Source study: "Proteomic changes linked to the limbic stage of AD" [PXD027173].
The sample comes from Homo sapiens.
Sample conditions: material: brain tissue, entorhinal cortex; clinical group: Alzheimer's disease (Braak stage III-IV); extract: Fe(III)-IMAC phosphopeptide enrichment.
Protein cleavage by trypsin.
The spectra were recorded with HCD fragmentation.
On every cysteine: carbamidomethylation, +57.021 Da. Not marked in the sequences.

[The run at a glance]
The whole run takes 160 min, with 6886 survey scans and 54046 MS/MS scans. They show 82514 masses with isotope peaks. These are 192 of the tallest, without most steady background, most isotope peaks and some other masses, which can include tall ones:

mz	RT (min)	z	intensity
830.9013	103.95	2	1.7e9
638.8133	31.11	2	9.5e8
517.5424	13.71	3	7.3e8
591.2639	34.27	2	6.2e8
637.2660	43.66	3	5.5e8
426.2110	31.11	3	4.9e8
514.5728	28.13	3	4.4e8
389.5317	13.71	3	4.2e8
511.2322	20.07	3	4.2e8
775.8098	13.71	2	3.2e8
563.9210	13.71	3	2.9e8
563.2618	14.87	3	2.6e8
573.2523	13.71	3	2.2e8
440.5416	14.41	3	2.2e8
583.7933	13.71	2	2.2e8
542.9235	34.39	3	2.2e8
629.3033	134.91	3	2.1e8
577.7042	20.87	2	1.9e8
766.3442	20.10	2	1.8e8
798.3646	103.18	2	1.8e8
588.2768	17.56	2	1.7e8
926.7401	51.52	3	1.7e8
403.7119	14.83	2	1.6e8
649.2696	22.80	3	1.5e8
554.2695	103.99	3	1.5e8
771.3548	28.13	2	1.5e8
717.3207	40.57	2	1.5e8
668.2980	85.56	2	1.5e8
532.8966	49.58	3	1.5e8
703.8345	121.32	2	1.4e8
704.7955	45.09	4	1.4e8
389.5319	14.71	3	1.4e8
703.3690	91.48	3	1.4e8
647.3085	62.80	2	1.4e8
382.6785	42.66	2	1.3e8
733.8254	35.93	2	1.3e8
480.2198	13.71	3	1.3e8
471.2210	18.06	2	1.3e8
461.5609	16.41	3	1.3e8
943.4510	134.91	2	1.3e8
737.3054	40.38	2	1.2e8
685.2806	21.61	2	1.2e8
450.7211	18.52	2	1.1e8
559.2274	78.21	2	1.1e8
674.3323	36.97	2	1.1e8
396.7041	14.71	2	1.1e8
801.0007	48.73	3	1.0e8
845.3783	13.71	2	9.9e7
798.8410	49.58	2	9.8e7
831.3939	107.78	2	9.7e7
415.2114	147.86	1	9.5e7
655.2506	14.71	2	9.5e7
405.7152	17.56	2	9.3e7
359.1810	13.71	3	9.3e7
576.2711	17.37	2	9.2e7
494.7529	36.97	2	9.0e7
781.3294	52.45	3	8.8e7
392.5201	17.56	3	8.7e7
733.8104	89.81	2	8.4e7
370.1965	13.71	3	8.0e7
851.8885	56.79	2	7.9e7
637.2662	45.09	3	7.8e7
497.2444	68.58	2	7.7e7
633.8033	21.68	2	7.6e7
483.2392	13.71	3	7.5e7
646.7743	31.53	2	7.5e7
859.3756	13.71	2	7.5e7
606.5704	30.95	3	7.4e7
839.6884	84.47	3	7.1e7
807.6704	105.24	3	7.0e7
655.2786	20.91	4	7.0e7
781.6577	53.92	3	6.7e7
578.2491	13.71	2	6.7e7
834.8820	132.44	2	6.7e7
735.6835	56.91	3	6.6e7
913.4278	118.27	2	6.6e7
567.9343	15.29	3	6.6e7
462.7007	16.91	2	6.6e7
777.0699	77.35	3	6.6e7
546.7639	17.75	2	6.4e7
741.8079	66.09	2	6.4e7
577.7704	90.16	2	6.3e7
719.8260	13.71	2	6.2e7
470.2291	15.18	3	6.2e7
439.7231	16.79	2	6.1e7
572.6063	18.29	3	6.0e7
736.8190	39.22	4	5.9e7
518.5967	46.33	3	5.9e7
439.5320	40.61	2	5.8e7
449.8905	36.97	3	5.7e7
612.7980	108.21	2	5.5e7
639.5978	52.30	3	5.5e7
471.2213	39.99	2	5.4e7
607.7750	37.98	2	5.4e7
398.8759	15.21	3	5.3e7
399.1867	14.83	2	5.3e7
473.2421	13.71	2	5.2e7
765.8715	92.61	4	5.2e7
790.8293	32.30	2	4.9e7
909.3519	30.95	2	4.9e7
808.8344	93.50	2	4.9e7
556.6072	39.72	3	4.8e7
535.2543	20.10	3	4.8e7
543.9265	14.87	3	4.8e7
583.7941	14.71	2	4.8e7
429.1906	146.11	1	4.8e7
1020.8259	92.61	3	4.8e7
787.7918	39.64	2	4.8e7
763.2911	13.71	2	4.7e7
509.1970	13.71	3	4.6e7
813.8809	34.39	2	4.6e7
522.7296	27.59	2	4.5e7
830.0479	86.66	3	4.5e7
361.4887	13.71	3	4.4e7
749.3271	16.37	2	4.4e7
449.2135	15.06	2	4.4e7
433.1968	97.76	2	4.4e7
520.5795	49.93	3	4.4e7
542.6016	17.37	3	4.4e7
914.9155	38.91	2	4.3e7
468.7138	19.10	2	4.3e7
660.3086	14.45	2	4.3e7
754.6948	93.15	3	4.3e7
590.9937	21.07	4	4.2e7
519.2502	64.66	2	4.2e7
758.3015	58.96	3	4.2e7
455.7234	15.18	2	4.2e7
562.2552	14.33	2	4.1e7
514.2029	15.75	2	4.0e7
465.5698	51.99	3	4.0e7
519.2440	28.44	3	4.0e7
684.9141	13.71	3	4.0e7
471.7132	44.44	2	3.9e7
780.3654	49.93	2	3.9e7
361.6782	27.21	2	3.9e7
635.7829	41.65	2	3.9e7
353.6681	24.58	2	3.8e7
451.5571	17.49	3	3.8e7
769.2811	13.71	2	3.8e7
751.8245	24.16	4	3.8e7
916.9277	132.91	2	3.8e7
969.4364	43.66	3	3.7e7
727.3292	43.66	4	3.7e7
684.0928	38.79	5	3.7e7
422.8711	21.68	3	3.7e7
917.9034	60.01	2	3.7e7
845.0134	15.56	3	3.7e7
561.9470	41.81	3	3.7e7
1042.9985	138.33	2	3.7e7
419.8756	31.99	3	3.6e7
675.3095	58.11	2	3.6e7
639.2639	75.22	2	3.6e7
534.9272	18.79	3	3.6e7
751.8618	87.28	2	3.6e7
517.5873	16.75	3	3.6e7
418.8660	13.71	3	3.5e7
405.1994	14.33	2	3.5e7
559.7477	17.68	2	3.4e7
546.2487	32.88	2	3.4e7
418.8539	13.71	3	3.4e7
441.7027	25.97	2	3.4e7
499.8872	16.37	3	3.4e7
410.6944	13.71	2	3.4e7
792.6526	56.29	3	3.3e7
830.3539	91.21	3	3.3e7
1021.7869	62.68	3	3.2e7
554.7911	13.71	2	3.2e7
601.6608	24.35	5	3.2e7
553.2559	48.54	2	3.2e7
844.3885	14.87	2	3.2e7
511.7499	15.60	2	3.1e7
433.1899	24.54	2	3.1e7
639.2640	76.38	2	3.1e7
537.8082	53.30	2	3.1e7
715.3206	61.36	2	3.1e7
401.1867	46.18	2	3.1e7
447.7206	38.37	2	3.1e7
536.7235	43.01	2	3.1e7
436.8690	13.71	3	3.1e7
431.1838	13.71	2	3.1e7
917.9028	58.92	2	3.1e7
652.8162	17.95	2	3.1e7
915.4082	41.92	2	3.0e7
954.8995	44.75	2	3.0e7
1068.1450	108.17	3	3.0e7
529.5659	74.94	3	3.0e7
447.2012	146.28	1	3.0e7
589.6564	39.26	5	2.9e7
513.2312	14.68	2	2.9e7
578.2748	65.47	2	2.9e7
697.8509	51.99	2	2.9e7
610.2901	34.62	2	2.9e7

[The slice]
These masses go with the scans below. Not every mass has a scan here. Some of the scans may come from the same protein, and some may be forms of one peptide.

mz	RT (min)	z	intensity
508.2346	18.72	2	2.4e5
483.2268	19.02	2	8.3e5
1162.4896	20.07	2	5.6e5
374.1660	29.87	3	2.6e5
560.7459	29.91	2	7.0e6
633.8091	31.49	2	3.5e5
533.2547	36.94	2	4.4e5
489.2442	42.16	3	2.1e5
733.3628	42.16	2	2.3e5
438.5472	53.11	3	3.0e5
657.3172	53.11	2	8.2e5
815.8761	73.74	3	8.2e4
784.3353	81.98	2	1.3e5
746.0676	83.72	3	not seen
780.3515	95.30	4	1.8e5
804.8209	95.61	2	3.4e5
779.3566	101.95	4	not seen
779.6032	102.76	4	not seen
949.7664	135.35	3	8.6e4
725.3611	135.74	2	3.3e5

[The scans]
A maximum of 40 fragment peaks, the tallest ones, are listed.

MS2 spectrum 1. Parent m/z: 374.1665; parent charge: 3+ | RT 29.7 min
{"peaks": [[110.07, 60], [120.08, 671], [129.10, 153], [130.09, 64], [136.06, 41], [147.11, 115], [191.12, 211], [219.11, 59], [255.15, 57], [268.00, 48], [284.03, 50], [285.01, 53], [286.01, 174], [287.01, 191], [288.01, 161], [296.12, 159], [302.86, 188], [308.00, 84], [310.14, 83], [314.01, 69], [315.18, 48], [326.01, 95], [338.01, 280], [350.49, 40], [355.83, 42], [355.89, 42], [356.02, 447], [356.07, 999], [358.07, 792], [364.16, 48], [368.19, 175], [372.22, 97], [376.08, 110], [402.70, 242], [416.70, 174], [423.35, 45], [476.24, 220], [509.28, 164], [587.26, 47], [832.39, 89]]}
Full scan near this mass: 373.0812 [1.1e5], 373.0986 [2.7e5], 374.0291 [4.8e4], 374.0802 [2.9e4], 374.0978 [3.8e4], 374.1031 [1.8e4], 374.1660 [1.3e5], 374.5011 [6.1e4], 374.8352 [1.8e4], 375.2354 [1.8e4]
Explained peaks: 110.07 Imm-H; 120.08 Imm-F; 129.10 y1-H2O; 130.09 y1-NH3; 147.11 y1; 191.12 a2; 219.11 b2; 255.15 y5^2; 350.49 y9^3; 364.16 internal PEH; 368.19 y7^2; 372.22 y4; 402.70 y8-H3PO4^2; 476.24 y9-H3PO4^2; 509.28 y5
Plausible peptides:
1. AFS[Phospho]PEHGPAK	0.99

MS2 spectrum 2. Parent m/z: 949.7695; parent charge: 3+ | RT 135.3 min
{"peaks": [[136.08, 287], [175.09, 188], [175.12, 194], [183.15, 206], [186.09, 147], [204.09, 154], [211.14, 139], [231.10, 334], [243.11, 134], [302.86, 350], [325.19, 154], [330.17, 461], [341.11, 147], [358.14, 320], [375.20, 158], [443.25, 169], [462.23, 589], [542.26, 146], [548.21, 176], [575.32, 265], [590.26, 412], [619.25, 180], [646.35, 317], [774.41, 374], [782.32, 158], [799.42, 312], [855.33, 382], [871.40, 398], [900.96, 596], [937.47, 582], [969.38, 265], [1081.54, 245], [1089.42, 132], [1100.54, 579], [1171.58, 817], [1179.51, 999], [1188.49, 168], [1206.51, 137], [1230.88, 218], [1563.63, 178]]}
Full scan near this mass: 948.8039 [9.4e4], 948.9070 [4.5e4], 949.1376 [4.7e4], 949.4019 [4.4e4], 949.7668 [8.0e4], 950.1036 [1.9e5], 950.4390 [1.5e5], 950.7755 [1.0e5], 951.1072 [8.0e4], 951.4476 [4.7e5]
Explained peaks: 136.08 Imm-Y; 175.12 y1; 186.09 internal AN; 243.11 internal NQ; 358.14 internal NQD; 375.20 y3; 462.23 y4; 542.26 y9-NH3^2; 548.21 b5; 575.32 y5; 619.25 b6; 646.35 y6; 774.41 y7; 937.47 y8; 1089.42 b11-H2O; 1100.54 y9; 1171.58 y10; 1188.49 b12-H2O; 1206.51 b12; 1563.63 b15
Plausible peptides:
1. SPS[Phospho]PVANTDASVNQDIAYYQALSAER	0.50
2. S[Phospho]PSPVANTDASVNQDIAYYQALSAER	0.50
The doubt is over which residue is modified.

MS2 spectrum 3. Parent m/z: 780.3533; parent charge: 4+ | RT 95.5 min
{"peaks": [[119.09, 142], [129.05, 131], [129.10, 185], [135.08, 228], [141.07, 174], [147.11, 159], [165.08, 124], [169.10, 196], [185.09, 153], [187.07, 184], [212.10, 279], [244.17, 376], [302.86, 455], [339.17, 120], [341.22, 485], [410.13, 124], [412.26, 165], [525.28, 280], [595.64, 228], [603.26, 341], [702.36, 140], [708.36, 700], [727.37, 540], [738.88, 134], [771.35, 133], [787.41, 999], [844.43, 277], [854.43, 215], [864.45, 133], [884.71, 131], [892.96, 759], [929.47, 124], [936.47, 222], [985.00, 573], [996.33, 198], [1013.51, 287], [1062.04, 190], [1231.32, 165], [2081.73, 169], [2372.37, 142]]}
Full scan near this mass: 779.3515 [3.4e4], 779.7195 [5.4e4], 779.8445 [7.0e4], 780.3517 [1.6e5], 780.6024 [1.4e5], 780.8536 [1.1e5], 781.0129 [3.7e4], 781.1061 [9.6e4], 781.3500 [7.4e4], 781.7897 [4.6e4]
Explained peaks: 129.10 y1-H2O; 147.11 y1; 169.10 internal PA; 185.09 internal PS; 187.07 internal EG; 212.10 internal PN; 244.17 y2; 339.17 internal PGPS; 341.22 y3; 412.26 y4; 525.28 y14^3; 595.64 y16^3; 708.36 y20^3; 727.37 y21^3; 738.88 y13^2; 787.41 y14^2; 844.43 y15^2; 892.96 y16^2; 936.47 y17^2; 985.00 y18^2; 996.33 b9; 1013.51 y19^2; 1062.04 y20^2
Plausible peptides:
1. QNSDPTS[Phospho]EGPGPSPNPPAWVRPDNEAPPK	0.40
2. QNS[Phospho]DPTSEGPGPSPNPPAWVRPDNEAPPK	0.30
3. QNSDPT[Phospho]SEGPGPSPNPPAWVRPDNEAPPK	0.20
The doubt is over which residue is modified.

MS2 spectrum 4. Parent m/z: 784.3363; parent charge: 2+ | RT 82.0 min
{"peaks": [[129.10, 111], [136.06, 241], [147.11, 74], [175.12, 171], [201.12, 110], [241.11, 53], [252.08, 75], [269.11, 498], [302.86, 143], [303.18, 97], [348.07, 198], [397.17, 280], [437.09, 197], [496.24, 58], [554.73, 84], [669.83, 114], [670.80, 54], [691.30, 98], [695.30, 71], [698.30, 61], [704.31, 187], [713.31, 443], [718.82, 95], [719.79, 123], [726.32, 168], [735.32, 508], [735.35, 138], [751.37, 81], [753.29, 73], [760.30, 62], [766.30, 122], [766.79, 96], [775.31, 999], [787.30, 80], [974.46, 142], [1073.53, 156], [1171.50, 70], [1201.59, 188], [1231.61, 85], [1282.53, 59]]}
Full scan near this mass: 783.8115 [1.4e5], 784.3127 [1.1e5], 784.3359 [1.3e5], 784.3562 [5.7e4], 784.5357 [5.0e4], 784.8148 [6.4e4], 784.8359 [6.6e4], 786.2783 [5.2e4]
Explained peaks: 175.12 y1; 241.11 a2; 269.11 b2; 397.17 b3; 496.24 b4; 669.83 y11-H3PO4^2; 718.82 y11^2; 735.35 prec-H3PO4^2; 974.46 y8-H3PO4; 1073.53 y9-H3PO4; 1171.50 y9; 1201.59 y10-H3PO4; 1282.53 y10-NH3
Plausible peptides:
1. MHQVMS[Phospho]IEEVER	0.90

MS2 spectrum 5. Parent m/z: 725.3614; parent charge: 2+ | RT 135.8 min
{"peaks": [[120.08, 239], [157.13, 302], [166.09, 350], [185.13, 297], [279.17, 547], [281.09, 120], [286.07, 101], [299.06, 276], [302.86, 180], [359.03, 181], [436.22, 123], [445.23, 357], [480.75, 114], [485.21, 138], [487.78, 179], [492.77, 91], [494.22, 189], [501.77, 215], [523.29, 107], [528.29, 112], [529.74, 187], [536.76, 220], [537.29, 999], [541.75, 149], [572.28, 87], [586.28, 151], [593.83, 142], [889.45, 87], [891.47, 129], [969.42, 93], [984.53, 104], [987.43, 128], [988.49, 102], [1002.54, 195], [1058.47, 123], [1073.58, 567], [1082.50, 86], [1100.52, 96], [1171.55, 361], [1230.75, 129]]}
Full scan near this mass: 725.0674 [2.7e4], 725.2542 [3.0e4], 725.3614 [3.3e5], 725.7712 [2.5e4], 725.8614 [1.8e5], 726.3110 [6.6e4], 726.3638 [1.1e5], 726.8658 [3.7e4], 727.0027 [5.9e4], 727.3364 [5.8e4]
Explained peaks: 120.08 Imm-F; 157.13 internal IA-CO; 166.09 y1; 185.13 internal IA; 279.17 y2; 281.09 b2; 445.23 b9-H3PO4^2; 485.21 b9-H2O^2; 494.22 b9^2; 501.77 b10-H3PO4^2; 537.29 b11-H3PO4^2; 541.75 b10-H2O^2; 586.28 b11^2; 593.83 b12-H3PO4^2; 889.45 b9-H3PO4; 969.42 b9-H2O; 987.43 b9; 1002.54 b10-H3PO4; 1073.58 b11-H3PO4; 1082.50 b10-H2O; 1100.52 b10; 1171.55 b11
Plausible peptides:
1. LS[Phospho]PISHGNTIALF	0.85
2. other	0.15

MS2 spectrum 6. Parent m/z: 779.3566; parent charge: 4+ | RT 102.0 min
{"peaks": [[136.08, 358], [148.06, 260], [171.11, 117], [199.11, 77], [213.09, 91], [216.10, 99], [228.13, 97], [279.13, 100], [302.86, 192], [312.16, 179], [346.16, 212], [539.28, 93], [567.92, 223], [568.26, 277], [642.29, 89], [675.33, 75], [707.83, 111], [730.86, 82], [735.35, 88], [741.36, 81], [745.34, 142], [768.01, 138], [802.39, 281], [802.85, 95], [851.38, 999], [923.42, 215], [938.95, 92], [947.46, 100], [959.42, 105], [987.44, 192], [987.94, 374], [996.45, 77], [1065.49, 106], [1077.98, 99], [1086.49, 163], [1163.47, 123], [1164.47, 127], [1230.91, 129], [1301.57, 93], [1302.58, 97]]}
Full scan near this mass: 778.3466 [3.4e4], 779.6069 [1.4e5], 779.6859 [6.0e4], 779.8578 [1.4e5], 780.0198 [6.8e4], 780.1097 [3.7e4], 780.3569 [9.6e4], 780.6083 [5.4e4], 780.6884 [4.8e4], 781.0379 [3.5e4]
Explained peaks: 136.08 Imm-Y; 228.13 b2; 312.16 internal PDV; 539.28 internal PDVVQ; 567.92 y15^3; 568.26 y15^3 isotope; 642.29 b12-NH3^2; 675.33 y6; 745.34 y13^2; 802.39 y15-H3PO4^2; 802.85 y14^2; 851.38 y15^2; 1065.49 y10-H3PO4; 1163.47 y10; 1164.47 y10 isotope
Plausible peptides:
1. NLLHADSNGYTNLPDVVQPSHS[Phospho]PTENSK	0.50
2. NLLHADSNGYTNLPDVVQPS[Phospho]HSPTENSK	0.10
3. other	0.40
The doubt is over which residue is modified.

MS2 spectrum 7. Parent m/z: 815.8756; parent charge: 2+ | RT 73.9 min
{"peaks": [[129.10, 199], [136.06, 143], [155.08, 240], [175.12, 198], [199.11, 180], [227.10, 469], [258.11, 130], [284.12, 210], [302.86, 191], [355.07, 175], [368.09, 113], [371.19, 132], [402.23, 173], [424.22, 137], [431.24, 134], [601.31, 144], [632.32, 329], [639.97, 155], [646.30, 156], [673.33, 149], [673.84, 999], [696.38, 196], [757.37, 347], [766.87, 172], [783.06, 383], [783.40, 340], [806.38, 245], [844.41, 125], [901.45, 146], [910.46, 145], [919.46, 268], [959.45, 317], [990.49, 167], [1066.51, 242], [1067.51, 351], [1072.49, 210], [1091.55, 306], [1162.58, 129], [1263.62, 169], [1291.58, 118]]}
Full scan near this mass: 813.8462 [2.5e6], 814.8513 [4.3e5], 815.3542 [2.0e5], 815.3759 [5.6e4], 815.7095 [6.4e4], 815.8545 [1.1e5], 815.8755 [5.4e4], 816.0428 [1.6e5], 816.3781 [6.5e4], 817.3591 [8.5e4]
Explained peaks: 175.12 y1; 258.11 b3-H3PO4; 371.19 b4-H3PO4; 806.38 y9; 901.45 y10-H2O; 919.46 y10; 990.49 y11; 1091.55 y12; 1162.58 y13
Plausible peptides:
1. TSS[Phospho]IATALNTSGAGGSR	0.35
2. TS[Phospho]SIATALNTSGAGGSR	0.30
3. T[Phospho]SSIATALNTSGAGGSR	0.20
The doubt is over which residue is modified.

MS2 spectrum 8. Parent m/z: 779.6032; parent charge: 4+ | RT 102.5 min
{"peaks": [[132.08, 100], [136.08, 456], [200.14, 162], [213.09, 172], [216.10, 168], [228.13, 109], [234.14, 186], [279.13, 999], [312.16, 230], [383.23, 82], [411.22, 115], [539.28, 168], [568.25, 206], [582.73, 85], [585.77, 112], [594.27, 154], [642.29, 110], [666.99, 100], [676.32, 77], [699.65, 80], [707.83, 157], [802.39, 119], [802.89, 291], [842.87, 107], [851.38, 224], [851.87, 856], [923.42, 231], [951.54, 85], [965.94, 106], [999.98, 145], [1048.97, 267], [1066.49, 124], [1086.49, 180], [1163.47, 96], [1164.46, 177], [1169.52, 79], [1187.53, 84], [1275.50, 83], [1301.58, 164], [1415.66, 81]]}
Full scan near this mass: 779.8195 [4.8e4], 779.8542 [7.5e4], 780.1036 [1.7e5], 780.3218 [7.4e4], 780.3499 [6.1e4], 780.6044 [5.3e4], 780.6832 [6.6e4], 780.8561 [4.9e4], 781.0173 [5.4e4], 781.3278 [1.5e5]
Explained peaks: 136.08 Imm-Y; 200.14 a2; 228.13 b2; 234.14 y2; 312.16 internal PDV; 411.22 internal PDVV; 539.28 internal PDVVQ; 594.27 b11^2; 642.29 b12-H2O^2; 707.83 b13^2; 802.39 y15-H3PO4^2; 842.87 y15-NH3^2; 851.38 y15^2; 923.42 b9; 1086.49 b10; 1163.47 y10; 1169.52 b11-H2O; 1187.53 b11; 1301.58 b12
Plausible peptides:
1. NLLHADSN[Deamidated]GYTNLPDVVQPS[Phospho]HSPTENSK	0.45
2. NLLHADSNGYTNLPDVVQPS[Phospho]HSPTEN[Deamidated]SK	0.10
3. other	0.45

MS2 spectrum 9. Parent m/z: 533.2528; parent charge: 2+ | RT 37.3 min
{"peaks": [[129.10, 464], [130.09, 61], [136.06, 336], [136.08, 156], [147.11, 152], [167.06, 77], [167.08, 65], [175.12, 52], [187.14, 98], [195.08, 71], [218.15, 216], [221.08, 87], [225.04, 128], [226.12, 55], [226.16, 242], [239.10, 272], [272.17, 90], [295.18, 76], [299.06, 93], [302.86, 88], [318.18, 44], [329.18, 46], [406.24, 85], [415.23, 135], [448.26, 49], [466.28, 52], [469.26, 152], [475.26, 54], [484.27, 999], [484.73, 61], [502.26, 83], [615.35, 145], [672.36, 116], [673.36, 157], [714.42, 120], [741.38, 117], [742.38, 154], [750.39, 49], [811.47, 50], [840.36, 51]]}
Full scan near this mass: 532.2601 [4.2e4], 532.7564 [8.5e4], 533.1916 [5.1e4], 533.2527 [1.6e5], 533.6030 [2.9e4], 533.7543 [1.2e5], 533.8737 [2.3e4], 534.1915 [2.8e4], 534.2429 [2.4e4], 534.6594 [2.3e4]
Explained peaks: 129.10 y1-H2O; 130.09 y1-NH3; 147.11 y1; 318.18 y3; 406.24 y8^2; 415.23 y4; 484.27 prec-H3PO4^2; 502.26 y5; 615.35 y6; 714.42 y7; 811.47 y8
Plausible peptides:
1. SS[Phospho]PVLSPGNK	0.80
2. S[Phospho]SPVLSPGNK	0.20
The doubt is over which residue is modified.

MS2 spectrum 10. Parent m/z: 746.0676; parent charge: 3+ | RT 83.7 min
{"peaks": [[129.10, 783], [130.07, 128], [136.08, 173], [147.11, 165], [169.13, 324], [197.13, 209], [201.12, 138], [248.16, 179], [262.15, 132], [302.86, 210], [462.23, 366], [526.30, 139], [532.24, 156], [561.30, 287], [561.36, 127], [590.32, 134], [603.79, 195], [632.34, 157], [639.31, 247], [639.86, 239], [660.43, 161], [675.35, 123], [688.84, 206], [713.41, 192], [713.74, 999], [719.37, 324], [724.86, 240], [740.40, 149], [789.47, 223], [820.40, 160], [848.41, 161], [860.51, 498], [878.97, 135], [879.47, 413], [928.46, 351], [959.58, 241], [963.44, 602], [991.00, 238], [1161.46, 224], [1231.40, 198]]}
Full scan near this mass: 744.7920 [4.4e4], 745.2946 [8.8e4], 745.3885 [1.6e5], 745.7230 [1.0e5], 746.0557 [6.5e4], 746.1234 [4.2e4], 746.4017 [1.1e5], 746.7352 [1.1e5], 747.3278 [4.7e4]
Explained peaks: no ion series assigned
Plausible peptides: no confident match

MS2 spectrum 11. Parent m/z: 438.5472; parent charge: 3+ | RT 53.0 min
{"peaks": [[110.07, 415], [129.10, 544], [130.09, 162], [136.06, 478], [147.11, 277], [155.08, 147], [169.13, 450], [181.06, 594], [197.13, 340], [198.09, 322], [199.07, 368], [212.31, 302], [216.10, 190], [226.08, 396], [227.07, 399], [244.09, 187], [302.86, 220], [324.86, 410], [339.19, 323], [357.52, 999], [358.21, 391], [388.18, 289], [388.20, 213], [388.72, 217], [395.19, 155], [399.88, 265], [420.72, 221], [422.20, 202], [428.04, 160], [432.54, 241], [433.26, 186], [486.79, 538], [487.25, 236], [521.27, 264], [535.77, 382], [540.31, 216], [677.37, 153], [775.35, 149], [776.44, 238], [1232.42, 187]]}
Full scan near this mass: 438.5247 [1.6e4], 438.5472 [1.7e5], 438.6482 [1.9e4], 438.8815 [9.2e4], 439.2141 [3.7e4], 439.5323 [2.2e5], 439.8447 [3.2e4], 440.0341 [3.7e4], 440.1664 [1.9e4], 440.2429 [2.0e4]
Explained peaks: 110.07 Imm-H; 129.10 y1-H2O; 130.09 y1-NH3; 147.11 y1; 169.13 internal PV-CO; 197.13 internal PV; 216.10 a2; 226.08 b2-H2O; 227.07 b2-NH3; 244.09 b2; 339.19 y6-H3PO4^2; 357.52 y9^3; 358.21 y3; 388.18 y6^2; 388.72 y7-H3PO4^2; 422.20 b4-H2O; 432.54 prec-H2O^3; 433.26 internal PVVH; 486.79 y9-H3PO4^2; 487.25 y8^2; 521.27 b5-H2O; 535.77 y9^2; 540.31 y5-H3PO4; 677.37 y6-H3PO4; 775.35 y6; 776.44 y7-H3PO4
Plausible peptides:
1. QDPVVHLS[Phospho]PNK	0.99

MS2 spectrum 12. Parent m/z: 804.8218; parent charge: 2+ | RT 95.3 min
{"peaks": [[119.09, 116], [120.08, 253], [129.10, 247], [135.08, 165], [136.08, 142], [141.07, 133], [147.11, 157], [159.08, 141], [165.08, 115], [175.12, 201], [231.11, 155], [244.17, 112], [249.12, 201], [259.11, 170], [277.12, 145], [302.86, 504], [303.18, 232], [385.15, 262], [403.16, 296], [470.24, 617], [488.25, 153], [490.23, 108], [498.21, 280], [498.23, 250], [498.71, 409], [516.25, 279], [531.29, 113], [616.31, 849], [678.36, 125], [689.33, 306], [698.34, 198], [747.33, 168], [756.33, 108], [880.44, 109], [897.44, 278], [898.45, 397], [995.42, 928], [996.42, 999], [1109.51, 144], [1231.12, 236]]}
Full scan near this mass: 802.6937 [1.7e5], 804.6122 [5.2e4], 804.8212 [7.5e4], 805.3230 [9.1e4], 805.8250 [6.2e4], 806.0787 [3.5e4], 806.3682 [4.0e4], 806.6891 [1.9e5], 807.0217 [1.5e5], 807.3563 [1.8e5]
Explained peaks: 120.08 Imm-F; 175.12 y1; 249.12 a2; 259.11 b2-H2O; 277.12 b2; 303.18 y2; 403.16 b4-H3PO4; 498.21 y8^2; 516.25 b5-H3PO4; 616.31 y5; 897.44 y8-H3PO4; 995.42 y8; 996.42 y8 isotope
Plausible peptides:
1. EFGS[Phospho]LPTT[Phospho]PSEQR	0.80
2. EFGS[Phospho]LPT[Phospho]TPSEQR	0.20
The doubt is over which residue is modified.

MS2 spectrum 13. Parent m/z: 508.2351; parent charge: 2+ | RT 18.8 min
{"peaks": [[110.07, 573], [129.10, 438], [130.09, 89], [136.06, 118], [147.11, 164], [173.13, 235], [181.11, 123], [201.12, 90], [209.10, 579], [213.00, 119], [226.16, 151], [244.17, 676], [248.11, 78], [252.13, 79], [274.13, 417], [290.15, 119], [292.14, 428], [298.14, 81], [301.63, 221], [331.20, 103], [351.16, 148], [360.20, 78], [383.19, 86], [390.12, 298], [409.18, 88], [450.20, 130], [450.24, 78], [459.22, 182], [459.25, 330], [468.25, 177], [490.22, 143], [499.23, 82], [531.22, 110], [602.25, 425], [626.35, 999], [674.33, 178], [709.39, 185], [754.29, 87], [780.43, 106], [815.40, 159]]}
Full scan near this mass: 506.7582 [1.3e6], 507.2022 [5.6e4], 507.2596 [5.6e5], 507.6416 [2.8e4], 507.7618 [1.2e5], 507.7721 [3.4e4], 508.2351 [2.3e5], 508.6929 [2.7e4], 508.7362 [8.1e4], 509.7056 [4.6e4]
Explained peaks: 110.07 Imm-H; 129.10 y1-H2O; 130.09 y1-NH3; 147.11 y1; 181.11 a2; 209.10 b2; 226.16 y2-H2O; 244.17 y2; 292.14 b3-H3PO4; 383.19 internal PPST; 390.12 b3; 459.25 prec-H3PO4^2; 499.23 prec-H2O^2; 626.35 y6; 674.33 b7-H3PO4; 709.39 y7-H3PO4; 754.29 b7-H2O; 780.43 y8-H3PO4
Plausible peptides:
1. HAT[Phospho]PPSTPK	0.99

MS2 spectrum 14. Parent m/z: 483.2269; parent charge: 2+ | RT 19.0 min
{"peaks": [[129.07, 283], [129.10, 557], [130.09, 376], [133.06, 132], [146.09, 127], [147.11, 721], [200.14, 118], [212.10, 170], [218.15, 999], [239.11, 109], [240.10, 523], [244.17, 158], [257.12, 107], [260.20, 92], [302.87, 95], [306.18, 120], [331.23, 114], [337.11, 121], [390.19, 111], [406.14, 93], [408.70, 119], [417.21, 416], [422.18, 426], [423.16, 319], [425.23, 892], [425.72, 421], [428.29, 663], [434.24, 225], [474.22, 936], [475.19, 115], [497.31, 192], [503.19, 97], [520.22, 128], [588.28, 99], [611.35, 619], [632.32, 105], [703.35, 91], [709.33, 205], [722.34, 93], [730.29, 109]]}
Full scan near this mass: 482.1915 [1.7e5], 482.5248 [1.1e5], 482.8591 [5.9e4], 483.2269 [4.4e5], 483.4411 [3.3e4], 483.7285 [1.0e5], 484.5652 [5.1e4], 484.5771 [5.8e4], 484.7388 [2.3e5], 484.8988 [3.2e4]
Explained peaks: 129.10 y1-H2O; 130.09 y1-NH3; 147.11 y1; 200.14 y2-H2O; 218.15 y2; 239.11 b2-H2O; 240.10 b2-NH3; 257.12 b2; 306.18 y6-H3PO4^2; 331.23 y3; 428.29 y4; 434.24 prec-H3PO4^2; 474.22 prec-H2O^2; 497.31 y5-H3PO4; 611.35 y6-H3PO4; 709.33 y6; 730.29 b6-H2O
Plausible peptides:
1. QQNS[Phospho]PLAK	0.99

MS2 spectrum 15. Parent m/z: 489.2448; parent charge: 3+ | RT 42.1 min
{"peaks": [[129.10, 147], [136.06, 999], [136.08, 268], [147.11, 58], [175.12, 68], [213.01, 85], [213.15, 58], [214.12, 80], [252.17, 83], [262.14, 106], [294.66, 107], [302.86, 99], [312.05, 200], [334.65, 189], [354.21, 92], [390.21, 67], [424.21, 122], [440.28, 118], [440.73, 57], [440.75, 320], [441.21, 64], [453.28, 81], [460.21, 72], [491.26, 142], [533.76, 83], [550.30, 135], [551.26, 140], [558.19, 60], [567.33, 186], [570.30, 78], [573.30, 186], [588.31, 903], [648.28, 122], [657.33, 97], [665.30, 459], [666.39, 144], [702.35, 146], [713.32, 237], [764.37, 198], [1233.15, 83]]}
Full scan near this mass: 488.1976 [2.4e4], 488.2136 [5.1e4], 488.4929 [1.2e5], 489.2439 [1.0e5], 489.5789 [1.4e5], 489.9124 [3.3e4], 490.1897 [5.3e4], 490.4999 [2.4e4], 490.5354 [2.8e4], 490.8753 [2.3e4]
Explained peaks: 175.12 y1; 214.12 internal VN; 294.66 y5^2; 354.21 b4-H3PO4; 390.21 y3; 453.28 b5-H3PO4; 491.26 y4; 551.26 b5; 567.33 b6-H3PO4; 570.30 y5-H2O; 588.31 y5; 648.28 b6-NH3; 665.30 b6; 666.39 b7-H3PO4; 702.35 y6; 764.37 b7
Plausible peptides:
1. KGS[Phospho]VVNVNPTNTR	0.99

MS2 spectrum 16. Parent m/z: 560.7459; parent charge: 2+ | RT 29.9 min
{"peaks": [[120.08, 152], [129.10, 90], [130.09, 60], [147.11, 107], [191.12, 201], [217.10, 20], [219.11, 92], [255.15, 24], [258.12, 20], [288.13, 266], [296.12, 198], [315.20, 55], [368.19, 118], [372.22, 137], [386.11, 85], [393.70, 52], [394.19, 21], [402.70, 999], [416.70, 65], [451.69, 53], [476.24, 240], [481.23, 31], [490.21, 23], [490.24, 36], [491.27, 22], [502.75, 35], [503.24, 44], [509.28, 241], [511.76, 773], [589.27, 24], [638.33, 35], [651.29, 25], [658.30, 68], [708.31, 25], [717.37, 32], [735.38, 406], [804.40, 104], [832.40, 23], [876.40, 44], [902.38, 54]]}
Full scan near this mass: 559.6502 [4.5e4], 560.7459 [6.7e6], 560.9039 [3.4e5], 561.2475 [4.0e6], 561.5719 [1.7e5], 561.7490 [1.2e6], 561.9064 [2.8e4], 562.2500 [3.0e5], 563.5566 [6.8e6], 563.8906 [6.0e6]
Same neutral mass as scan 1, in a different charge state and at about the same time. Shared peaks include that scan's b2, y1, y4, y5, y5^2 and y7^2.
Explained peaks: 120.08 Imm-F; 129.10 y1-H2O; 130.09 y1-NH3; 147.11 y1; 191.12 a2; 219.11 b2; 255.15 y5^2; 288.13 b3-H3PO4; 315.20 y3; 368.19 y7^2; 372.22 y4; 386.11 b3; 402.70 y8-H3PO4^2; 451.69 y8^2; 476.24 y9-H3PO4^2; 509.28 y5; 511.76 prec-H3PO4^2; 589.27 internal PEHGPA; 638.33 y6; 651.29 b6-H3PO4; 708.31 b7-H3PO4; 717.37 y7-H2O; 735.38 y7; 804.40 y8-H3PO4; 876.40 b9-H3PO4; 902.38 y8
Plausible peptides:
1. AFS[Phospho]PEHGPAK	0.99

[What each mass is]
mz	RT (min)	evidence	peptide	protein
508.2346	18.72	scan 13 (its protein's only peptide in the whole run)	HAT[Phospho]PPSTPK	SORCS1 (rests on one peptide)
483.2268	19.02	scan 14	QQNS[Phospho]PLAK	MINK1
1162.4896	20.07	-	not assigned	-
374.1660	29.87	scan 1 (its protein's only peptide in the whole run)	AFS[Phospho]PEHGPAK	SHISA9 (rests on one peptide)
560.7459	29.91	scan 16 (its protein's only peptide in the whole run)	AFS[Phospho]PEHGPAK	SHISA9 (rests on one peptide)
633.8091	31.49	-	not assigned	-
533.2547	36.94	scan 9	SS[Phospho]PVLSPGNK (site uncertain)	MINK1
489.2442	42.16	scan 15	KGS[Phospho]VVNVNPTNTR	MINK1 (or a close relative)
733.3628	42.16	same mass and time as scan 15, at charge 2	KGS[Phospho]VVNVNPTNTR	MINK1 (or a close relative)
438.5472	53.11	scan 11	QDPVVHLS[Phospho]PNK	SIPA1L1
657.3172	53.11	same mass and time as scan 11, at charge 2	QDPVVHLS[Phospho]PNK	SIPA1L1
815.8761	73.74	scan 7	TSS[Phospho]IATALNTSGAGGSR (site uncertain)	MINK1
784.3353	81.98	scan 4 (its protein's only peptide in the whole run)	MHQVMS[Phospho]IEEVER	CHMP6 (rests on one peptide)
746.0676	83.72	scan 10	not assigned	-
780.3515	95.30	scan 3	QNSDPTS[Phospho]EGPGPSPNPPAWVRPDNEAPPK (site uncertain)	MINK1
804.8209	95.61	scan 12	EFGS[Phospho]LPTT[Phospho]PSEQR (site uncertain)	STX7
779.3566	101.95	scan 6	NLLHADSNGYTNLPDVVQPSHS[Phospho]PTENSK (only a guess)	MINK1, if the peptide is right
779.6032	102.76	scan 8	NLLHADSN[Deamidated]GYTNLPDVVQPS[Phospho]HSPTENSK (only a guess)	MINK1, if the peptide is right
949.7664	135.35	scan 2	SPS[Phospho]PVANTDASVNQDIAYYQALSAER (site uncertain)	SYNE1
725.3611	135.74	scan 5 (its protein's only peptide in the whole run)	LS[Phospho]PISHGNTIALF	TCF25 (rests on one peptide)

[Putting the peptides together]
- Scans 3, 7, 9, 14 and 15: 5 peptides of Misshapen-like kinase 1 (MINK1, Q8N4C8). These scans cover residues 532-539, 639-667, 672-688, 777-786 and 991-1003 of its 1332 residues. 1 of the peptides could also come from a close relative. Scans 6 and 8 may belong here too.